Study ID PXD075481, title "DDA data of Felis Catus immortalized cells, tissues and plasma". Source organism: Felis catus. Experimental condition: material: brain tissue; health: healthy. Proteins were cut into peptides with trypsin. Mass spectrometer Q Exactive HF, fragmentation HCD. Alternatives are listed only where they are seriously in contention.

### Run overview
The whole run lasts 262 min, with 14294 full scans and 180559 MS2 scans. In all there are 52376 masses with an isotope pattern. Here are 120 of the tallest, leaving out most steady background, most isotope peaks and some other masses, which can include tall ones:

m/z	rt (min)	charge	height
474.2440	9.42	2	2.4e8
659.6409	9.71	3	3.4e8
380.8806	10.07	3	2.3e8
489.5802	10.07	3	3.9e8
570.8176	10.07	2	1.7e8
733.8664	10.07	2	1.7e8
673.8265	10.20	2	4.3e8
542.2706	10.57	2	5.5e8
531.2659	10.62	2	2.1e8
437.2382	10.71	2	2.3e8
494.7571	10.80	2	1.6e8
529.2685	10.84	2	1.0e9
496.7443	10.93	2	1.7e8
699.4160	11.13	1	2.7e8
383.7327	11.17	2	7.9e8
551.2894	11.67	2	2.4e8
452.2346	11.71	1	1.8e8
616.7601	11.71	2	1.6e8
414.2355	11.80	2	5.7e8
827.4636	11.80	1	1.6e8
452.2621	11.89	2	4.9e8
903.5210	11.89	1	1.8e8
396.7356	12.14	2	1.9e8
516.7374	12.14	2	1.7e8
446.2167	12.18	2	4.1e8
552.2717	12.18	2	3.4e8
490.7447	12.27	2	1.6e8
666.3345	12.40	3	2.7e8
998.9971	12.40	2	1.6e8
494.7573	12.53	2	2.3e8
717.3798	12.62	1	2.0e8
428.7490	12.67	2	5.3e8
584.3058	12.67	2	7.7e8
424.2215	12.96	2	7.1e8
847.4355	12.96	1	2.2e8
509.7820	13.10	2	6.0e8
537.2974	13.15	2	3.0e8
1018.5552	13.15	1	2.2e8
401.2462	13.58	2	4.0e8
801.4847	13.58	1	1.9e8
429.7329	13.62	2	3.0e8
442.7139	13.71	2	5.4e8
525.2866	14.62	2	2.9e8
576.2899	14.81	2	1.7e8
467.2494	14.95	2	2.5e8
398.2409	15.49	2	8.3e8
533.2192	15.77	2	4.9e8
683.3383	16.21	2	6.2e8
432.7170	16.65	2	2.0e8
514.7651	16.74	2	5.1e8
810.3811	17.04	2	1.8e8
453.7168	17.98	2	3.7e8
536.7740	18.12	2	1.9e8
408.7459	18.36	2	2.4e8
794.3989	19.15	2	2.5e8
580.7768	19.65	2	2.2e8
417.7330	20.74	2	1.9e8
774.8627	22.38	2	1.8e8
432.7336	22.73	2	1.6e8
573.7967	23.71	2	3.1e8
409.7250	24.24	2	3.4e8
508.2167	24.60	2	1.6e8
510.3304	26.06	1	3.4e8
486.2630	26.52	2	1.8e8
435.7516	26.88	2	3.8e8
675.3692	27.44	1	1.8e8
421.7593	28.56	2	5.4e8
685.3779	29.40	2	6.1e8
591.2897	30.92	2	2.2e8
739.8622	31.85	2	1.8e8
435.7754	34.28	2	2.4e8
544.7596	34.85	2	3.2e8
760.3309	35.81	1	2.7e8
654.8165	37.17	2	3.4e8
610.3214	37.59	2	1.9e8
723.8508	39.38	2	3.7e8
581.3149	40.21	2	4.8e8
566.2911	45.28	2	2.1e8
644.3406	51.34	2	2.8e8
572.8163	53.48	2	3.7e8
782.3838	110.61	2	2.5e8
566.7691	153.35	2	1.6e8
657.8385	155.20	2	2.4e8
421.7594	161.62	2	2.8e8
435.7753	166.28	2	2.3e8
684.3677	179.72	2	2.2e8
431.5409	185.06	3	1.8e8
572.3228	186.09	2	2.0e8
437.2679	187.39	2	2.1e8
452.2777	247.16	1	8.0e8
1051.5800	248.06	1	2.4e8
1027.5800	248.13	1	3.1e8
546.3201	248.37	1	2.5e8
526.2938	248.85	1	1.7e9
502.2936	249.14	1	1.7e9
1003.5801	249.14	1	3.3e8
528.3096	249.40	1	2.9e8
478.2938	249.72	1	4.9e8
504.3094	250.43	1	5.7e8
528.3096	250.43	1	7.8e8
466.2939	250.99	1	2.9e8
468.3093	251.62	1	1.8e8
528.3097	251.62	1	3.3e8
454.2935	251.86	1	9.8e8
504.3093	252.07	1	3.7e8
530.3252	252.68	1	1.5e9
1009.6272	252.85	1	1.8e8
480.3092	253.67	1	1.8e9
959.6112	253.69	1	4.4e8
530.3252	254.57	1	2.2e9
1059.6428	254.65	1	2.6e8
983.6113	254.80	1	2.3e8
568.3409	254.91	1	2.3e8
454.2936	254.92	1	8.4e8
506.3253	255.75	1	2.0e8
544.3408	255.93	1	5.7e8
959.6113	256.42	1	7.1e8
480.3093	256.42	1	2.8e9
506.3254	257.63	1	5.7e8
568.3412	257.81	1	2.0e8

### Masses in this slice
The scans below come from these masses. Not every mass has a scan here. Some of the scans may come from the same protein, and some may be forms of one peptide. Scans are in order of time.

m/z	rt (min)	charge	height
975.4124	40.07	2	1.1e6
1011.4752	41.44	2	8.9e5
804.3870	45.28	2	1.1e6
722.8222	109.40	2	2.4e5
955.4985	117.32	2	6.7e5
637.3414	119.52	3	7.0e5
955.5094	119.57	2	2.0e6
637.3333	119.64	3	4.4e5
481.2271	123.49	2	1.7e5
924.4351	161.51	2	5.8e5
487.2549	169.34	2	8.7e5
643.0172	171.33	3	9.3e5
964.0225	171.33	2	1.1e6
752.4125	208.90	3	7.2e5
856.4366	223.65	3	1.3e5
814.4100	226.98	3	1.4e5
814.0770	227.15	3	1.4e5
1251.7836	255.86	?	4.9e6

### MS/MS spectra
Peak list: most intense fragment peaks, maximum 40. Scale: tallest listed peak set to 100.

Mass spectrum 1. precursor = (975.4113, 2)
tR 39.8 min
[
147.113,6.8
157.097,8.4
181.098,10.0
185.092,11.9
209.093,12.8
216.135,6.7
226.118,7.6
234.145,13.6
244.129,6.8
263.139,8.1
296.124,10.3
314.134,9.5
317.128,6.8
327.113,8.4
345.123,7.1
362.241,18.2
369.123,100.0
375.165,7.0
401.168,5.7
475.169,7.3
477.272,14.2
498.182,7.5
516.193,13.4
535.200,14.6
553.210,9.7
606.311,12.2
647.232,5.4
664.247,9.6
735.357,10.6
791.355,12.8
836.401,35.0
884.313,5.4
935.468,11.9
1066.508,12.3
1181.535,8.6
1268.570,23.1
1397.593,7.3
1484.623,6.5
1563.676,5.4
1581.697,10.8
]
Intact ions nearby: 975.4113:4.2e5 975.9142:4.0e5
Fragment ions:
147.113 y1
234.145 y2
362.241 y3
477.272 y4
606.311 y5
735.357 y6
836.401 y7
935.468 y8
1066.508 y9
1181.535 y10
1268.570 y11
1581.697 y14
791.355 y14²⁺
209.093 b2
369.123 b3
553.210 b5
884.313 b8
216.135 y2-H2O
1563.676 y14-H2O
535.200 b5-H2O
664.247 b6-H2O
181.098 a2
157.097 int. PS-CO
185.092 int. PS
244.129 int. DK
296.124 int. PSE-H2O
314.134 int. PSE
327.113 int. C(cam)PS-H2O
345.123 int. C(cam)PS
401.168 int. PSES
475.169 int. TEED
516.193 int. PSESD
647.232 int. PSESDM
First choice: (pyro)-QPC(cam)PSESDMVTEEDKSK [very strong]
Protein: PC4 and SFRS1-interacting protein (PSIP1, Q66T72)

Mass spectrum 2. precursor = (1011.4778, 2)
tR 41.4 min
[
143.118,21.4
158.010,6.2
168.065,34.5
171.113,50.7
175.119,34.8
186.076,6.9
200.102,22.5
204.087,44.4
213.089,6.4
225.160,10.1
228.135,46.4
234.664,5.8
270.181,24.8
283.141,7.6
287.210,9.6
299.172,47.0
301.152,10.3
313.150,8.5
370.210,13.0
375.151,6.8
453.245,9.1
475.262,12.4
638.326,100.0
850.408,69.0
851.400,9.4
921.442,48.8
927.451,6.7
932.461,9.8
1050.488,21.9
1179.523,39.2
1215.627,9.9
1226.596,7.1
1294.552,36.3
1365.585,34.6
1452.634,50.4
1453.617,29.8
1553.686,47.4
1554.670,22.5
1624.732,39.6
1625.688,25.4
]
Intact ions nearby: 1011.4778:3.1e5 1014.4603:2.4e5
Fragment ions:
175.119 y1
475.262 y5
638.326 y6
850.408 y8
921.442 y9
1050.488 y10
1179.523 y11
1294.552 y12
1365.585 y13
1452.634 y14
1553.686 y15
1624.732 y16
171.113 b2
270.181 b3
143.118 a2
200.102 int. QA
213.089 int. PD
228.135 int. VQ
283.141 int. QAT-H2O
299.172 int. AVQ
301.152 int. QAT
370.210 int. AVQA
375.151 int. TSAD
First choice: VAVQATSADEEAPDYGSGVR [very strong]
Protein: plus-end-directed kinesin ATPase (KIF1A, A0ABI7X7F2)

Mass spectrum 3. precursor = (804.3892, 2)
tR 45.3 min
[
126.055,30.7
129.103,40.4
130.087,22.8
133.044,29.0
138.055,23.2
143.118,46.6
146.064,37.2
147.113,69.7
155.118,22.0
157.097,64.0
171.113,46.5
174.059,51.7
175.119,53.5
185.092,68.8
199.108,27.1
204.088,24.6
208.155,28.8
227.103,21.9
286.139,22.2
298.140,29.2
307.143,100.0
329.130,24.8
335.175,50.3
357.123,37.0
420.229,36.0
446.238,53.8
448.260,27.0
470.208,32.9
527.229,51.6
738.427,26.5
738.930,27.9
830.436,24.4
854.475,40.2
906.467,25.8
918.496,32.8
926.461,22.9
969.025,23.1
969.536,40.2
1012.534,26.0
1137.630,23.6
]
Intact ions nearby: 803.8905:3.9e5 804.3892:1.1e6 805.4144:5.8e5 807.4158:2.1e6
Fragment ions:
147.113 y1
307.143 y2
420.229 y3
906.467 y8
185.092 b2
129.103 y1-H2O
130.087 y1-NH3
157.097 a2
133.044 imm(C(cam))
First choice: SPSDNSLNTTGIIC(cam)K with an M+1 precursor [weak] / SPSDN(deam)SLNTTGIIC(cam)K [weak]
Protein: Trafficking protein particle complex 10 (TRAPPC10, A0ABI7YYS2)

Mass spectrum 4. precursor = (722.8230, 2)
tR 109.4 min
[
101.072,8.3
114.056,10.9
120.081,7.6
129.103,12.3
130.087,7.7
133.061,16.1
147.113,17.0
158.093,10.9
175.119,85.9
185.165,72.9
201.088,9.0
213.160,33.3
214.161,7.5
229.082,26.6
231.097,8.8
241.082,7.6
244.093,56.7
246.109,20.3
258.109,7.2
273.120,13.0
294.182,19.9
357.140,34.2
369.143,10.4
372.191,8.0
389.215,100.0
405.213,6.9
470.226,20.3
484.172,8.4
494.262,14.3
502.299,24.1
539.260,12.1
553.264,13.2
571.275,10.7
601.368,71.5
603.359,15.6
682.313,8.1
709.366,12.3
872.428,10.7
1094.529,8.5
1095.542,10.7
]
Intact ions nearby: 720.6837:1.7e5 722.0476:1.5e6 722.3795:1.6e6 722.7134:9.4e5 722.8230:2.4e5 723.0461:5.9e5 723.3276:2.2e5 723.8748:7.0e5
Fragment ions:
175.119 y1
539.260 y5
709.366 y7
872.428 y8
158.093 y1-NH3
241.082 b2-H2O
369.143 b3-H2O
484.172 b4-H2O
231.097 a2
101.072 imm(Q)
First choice: EEQDAYAVGSYGR [strong]
Protein: Acetyl-CoA acetyltransferase, mitochondrial (ACAT1, A0ABI7XE45)

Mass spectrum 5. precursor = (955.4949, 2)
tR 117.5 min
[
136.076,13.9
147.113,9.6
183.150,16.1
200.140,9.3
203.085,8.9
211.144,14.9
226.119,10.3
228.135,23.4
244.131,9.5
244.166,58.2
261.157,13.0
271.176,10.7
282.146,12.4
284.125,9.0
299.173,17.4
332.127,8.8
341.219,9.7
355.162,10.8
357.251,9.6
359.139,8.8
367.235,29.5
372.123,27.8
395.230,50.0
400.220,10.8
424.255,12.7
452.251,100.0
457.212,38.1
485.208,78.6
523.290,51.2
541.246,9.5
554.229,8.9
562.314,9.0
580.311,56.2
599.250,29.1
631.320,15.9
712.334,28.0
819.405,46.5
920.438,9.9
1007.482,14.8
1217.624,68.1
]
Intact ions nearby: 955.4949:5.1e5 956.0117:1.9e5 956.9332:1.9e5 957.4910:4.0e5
Fragment ions:
147.113 y1
261.157 y2
819.405 y7
1007.482 y9
1217.624 y11
282.146 b3
395.230 b4
452.251 b5
523.290 b6
580.311 b7
244.131 y2-NH3
367.235 a4
424.255 a5
183.150 int. LP-CO
211.144 int. LP
299.173 int. LGAG
341.219 int. AVLG
359.139 int. TPC(cam)
First choice: (pyro)-QAVLGAGLPLSTPC(cam)TTVNK [strong]
Protein: Acetyl-CoA acetyltransferase, mitochondrial (ACAT1, A0ABI7XE45)

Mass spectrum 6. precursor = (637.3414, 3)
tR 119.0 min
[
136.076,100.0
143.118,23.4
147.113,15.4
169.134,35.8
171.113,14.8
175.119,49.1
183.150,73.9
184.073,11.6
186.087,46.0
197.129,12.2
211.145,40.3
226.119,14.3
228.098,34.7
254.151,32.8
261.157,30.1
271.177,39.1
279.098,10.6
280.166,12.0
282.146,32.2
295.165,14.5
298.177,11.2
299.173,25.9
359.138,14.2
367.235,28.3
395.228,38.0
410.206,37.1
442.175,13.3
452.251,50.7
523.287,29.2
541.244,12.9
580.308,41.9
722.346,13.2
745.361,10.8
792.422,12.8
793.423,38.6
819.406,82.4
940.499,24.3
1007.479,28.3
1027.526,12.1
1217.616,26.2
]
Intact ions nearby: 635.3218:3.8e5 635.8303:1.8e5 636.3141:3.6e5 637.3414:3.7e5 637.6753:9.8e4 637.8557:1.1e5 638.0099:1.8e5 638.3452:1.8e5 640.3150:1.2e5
Same neutral mass as scan 5, at another charge. Shared peaks include scan 5's b5, b6, b7, y1, y2, y7, y9 and y11.
Fragment ions:
147.113 y1
261.157 y2
722.346 y6
819.406 y7
410.206 y7²⁺
1007.479 y9
1217.616 y11
282.146 b3
395.228 b4
452.251 b5
523.287 b6
580.308 b7
254.151 a3
367.235 a4
186.087 int. GAG
280.166 int. PLS-H2O
298.177 int. PLS
299.173 int. LGAG
359.138 int. TPC(cam)
First choice: (pyro)-QAVLGAGLPLSTPC(cam)TTVNK [very strong]
Protein: Acetyl-CoA acetyltransferase, mitochondrial (ACAT1, A0ABI7XE45)

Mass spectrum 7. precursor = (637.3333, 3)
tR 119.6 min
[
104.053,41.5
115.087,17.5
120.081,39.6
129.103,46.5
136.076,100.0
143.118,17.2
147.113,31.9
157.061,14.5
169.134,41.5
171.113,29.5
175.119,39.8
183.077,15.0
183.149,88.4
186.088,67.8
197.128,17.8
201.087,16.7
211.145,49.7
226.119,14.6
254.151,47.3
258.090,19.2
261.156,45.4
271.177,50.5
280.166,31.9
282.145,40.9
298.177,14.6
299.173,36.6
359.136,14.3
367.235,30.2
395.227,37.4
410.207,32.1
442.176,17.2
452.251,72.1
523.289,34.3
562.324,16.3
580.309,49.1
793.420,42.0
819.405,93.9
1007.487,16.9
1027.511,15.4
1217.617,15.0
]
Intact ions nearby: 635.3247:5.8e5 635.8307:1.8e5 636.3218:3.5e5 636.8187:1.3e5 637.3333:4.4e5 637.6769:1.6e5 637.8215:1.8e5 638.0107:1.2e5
The same neutral mass as scan 5, in a different charge state, but 2 min later. Recurring here: scan 5's b5, b6, b7, y1, y2, y7, y9 and y11.
Fragment ions:
147.113 y1
261.156 y2
562.324 y5
819.405 y7
410.207 y7²⁺
1007.487 y9
1217.617 y11
183.077 b2
282.145 b3
395.227 b4
452.251 b5
523.289 b6
580.309 b7
129.103 y1-H2O
254.151 a3
367.235 a4
186.088 int. GAG
280.166 int. PLS-H2O
298.177 int. PLS
299.173 int. LGAG
359.136 int. TPC(cam)
First choice: (pyro)-QAVLGAGLPLSTPC(cam)TTVNK [strong]
Protein: Acetyl-CoA acetyltransferase, mitochondrial (ACAT1, A0ABI7XE45)

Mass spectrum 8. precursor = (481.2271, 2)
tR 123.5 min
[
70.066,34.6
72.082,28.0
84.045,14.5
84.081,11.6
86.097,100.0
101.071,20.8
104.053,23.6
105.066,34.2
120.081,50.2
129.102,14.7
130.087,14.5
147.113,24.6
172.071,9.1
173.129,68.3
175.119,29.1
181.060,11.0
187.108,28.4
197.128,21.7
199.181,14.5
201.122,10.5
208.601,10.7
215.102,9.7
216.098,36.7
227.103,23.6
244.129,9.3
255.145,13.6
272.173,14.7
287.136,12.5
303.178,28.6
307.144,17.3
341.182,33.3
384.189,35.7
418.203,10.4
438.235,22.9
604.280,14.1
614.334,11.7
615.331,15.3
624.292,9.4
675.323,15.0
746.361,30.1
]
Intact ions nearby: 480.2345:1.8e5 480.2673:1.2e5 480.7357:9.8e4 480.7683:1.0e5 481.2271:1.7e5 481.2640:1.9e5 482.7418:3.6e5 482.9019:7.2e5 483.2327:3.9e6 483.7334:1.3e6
Fragment ions:
175.119 y1
303.178 y3
418.203 y4
604.280 y5
675.323 y6
746.361 y7
216.098 b2
287.136 b3
84.045 imm(Q-NH3)
101.071 imm(Q)
First choice: SQAAWDAGR [very strong]
Protein: Acetyl-CoA acetyltransferase, mitochondrial (ACAT1, A0ABI7XE45)

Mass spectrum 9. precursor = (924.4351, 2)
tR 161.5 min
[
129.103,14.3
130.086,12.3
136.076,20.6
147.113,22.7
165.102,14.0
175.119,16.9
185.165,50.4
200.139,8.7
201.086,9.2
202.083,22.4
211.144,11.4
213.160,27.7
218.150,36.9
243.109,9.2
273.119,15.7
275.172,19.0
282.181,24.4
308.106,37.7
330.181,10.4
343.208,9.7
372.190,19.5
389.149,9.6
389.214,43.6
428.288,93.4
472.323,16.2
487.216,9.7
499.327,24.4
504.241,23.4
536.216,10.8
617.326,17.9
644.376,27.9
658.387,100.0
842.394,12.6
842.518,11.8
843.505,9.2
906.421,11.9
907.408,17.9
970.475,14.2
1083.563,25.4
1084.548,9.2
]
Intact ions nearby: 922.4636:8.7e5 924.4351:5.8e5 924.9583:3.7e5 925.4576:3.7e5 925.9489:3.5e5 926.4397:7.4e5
Fragment ions:
175.119 y1
343.208 y3
970.475 y10
1083.563 y11
201.086 b2
136.076 imm(Y)
First choice: EAYMGNVLQGGEGQAPAR [strong]
Protein: Acetyl-CoA acetyltransferase, mitochondrial (ACAT1, A0ABI7XE45)

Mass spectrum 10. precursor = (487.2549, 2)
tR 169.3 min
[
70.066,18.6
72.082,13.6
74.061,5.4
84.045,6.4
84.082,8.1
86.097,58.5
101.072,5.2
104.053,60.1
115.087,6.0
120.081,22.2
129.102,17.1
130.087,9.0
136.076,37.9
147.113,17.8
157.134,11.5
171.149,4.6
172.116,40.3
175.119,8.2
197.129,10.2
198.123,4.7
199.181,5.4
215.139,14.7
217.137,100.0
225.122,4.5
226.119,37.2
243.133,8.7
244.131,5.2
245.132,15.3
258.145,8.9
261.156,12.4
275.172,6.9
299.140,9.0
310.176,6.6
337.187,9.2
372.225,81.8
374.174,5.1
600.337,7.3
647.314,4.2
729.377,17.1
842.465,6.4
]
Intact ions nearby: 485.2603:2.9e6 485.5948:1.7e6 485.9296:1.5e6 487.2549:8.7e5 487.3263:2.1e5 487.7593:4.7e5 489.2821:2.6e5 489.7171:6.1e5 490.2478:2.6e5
Fragment ions:
147.113 y1
275.172 y2
372.225 y3
244.131 y4²⁺
600.337 y5
729.377 y6
842.465 y7
245.132 b2
374.174 b3
129.102 y1-H2O
130.087 y1-NH3
258.145 y2-NH3
217.137 a2
198.123 int. PQ-CO
215.139 int. LE-CO
225.122 int. LE-H2O
226.119 int. PQ
243.133 int. LE
70.066 imm(P)
84.045 imm(E-H2O)
84.082 imm(K-NH3)
86.097 imm(L/I)
101.072 imm(Q)
104.053 imm(M)
First choice: MLELDPQK [very strong]
Protein: Acetyl-CoA acetyltransferase, mitochondrial (ACAT1, A0ABI7XE45)

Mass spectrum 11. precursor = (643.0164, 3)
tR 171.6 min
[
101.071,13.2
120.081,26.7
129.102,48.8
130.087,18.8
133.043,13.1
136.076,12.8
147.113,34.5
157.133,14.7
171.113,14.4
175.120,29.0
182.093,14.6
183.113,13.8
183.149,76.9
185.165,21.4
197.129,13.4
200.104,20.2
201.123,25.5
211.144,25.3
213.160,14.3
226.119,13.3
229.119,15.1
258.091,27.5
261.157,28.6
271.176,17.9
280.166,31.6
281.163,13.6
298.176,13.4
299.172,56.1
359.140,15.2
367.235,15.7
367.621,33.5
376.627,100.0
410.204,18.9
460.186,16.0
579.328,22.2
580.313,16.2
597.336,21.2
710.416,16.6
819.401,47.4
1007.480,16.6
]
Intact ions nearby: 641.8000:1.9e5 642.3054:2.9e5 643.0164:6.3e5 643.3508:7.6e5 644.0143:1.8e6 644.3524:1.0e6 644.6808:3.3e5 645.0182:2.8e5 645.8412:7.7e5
Relative to scan 6, this peptide measures about 17.02 Da heavier. The peaks in common include that scan's y1, y2, y7, y7²⁺ and y9. Shifted by that mass: scan 6's b3 to 299.172, b7 to 597.336.
Fragment ions:
147.113 y1
261.157 y2
819.401 y7
410.204 y7²⁺
1007.480 y9
200.104 b2
299.172 b3
597.336 b7
710.416 b8
129.102 y1-H2O
130.087 y1-NH3
182.093 b2-H2O
281.163 b3-H2O
579.328 b7-H2O
580.313 b7-NH3
101.071 a1
271.176 a3
280.166 int. PLS-H2O
298.176 int. PLS
359.140 int. TPC(cam)
460.186 int. TPC(cam)T
133.043 imm(C(cam))
First choice: QAVLGAGLPLSTPC(cam)TTVNK [strong]
Protein: Acetyl-CoA acetyltransferase, mitochondrial (ACAT1, A0ABI7XE45)

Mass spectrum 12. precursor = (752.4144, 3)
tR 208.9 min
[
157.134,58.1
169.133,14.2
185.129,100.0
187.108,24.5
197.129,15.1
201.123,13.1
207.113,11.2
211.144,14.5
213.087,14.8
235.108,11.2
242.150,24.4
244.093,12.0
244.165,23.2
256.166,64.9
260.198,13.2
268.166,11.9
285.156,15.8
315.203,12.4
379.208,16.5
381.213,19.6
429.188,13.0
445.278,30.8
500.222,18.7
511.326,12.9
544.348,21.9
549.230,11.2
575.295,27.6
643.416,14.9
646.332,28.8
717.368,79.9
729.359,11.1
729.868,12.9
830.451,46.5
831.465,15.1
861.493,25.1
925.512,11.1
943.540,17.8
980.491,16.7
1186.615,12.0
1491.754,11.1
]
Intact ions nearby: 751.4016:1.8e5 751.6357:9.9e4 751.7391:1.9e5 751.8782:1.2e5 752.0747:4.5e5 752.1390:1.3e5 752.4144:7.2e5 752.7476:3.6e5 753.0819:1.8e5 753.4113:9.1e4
Fragment ions: -
First choice: no confident match

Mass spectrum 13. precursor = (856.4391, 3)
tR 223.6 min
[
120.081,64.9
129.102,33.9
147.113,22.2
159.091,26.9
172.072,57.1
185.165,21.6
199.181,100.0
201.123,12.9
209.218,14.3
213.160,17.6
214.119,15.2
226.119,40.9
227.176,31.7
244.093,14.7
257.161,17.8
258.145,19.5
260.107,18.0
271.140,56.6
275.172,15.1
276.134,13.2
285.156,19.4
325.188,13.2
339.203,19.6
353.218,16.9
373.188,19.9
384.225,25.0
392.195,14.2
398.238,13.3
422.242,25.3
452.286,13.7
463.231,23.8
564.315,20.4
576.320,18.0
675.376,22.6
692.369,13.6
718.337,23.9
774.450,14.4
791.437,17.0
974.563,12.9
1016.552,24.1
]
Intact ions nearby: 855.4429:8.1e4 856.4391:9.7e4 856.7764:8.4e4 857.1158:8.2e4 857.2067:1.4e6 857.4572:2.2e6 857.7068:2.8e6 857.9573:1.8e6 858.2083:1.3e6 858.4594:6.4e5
Fragment ions:
147.113 y1
392.195 y3
463.231 y4
576.320 y5
675.376 y6
774.450 y7
974.563 y9
258.145 b2
718.337 b6
129.102 y1-H2O
398.238 int. VLAN
120.081 imm(F)
159.091 imm(W)
First choice: KEDITMWEVNEAFSLVVLANMK [strong]
Protein: Acetyl-CoA acetyltransferase, mitochondrial (ACAT1, A0ABI7XE45)

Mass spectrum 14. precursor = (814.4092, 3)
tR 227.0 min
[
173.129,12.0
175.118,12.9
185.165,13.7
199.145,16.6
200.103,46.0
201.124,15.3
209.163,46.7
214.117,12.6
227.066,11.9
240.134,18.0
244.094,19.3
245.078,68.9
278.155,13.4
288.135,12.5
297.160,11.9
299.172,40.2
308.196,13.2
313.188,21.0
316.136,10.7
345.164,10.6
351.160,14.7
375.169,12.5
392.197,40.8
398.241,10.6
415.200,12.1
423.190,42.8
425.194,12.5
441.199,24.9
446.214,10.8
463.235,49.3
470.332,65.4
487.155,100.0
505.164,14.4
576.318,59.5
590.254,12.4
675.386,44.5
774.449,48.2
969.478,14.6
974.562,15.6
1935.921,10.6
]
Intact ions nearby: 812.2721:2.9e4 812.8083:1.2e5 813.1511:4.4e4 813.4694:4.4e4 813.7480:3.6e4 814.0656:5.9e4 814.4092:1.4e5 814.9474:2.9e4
Fragment ions:
278.155 y2
392.197 y3
463.235 y4
576.318 y5
675.386 y6
774.449 y7
974.562 y9
245.078 b2
590.254 b5
375.169 y3-NH3
227.066 b2-H2O
441.199 b4-H2O
299.172 int. LAN
398.241 int. VLAN
415.200 int. WEV
First choice: EDITMWEVNEAFSLVVLANMK with an M+2 precursor [moderate] / EDITMWEVN(deam)EAFSLVVLANMK with an M+1 precursor [very weak]
Protein: Acetyl-CoA acetyltransferase, mitochondrial (ACAT1, A0ABI7XE45)

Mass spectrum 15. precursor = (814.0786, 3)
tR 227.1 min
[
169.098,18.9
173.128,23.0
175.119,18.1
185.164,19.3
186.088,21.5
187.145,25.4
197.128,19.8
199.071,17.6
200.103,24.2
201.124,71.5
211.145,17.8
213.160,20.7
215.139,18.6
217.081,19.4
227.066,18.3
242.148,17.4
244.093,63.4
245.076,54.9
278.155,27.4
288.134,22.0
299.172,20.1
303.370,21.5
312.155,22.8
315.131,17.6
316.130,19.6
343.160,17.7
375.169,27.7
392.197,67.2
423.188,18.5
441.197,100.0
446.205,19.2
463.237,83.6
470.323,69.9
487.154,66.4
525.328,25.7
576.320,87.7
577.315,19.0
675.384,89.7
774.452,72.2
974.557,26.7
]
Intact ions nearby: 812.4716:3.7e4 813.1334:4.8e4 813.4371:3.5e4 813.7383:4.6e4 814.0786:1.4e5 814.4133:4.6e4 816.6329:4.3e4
Fragment ions:
278.155 y2
392.197 y3
463.237 y4
576.320 y5
675.384 y6
774.452 y7
974.557 y9
245.076 b2
375.169 y3-NH3
446.205 y4-NH3
227.066 b2-H2O
441.197 b4-H2O
217.081 a2
173.128 int. SL-CO
185.164 int. LV-CO
186.088 int. AN
187.145 int. IT-CO
197.128 int. IT-H2O
201.124 int. SL
213.160 int. LV
215.139 int. IT
244.093 int. NE
288.134 int. WE-CO
299.172 int. LAN
315.131 int. NEA
316.130 int. WE
343.160 int. EVN
First choice: EDITMWEVNEAFSLVVLANMK with an M+1 precursor [moderate] / EDITMWEVN(deam)EAFSLVVLANMK [very weak]
Protein: Acetyl-CoA acetyltransferase, mitochondrial (ACAT1, A0ABI7XE45)

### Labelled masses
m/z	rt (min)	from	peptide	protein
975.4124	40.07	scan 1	(pyro)-QPC(cam)PSESDMVTEEDKSK	PSIP1
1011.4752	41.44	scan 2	VAVQATSADEEAPDYGSGVR	KIF1A
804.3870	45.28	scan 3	SPSDNSLNTTGIIC(cam)K with an M+1 precursor (uncertain)	TRAPPC10
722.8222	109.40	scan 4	EEQDAYAVGSYGR	ACAT1
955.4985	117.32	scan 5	(pyro)-QAVLGAGLPLSTPC(cam)TTVNK	ACAT1
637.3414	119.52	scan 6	(pyro)-QAVLGAGLPLSTPC(cam)TTVNK	ACAT1
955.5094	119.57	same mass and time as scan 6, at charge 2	(pyro)-QAVLGAGLPLSTPC(cam)TTVNK	ACAT1
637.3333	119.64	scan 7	(pyro)-QAVLGAGLPLSTPC(cam)TTVNK	ACAT1
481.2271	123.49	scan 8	SQAAWDAGR	ACAT1
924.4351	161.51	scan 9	EAYMGNVLQGGEGQAPAR	ACAT1
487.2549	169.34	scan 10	MLELDPQK	ACAT1
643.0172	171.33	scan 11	QAVLGAGLPLSTPC(cam)TTVNK	ACAT1
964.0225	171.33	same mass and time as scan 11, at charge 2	QAVLGAGLPLSTPC(cam)TTVNK	ACAT1
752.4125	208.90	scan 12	no label	-
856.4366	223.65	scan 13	KEDITMWEVNEAFSLVVLANMK	ACAT1
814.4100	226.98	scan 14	EDITMWEVNEAFSLVVLANMK with an M+2 precursor (uncertain)	ACAT1
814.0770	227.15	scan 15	EDITMWEVNEAFSLVVLANMK with an M+1 precursor (uncertain)	ACAT1
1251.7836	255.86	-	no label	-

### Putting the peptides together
- Scans 4, 5, 6, 7, 8, 9, 10, 11, 13, 14 and 15: 7 peptides of Acetyl-CoA acetyltransferase, mitochondrial (ACAT1, A0ABI7XE45). These scans cover residues 88-124, 209-230 and 344-373 of its 427 residues.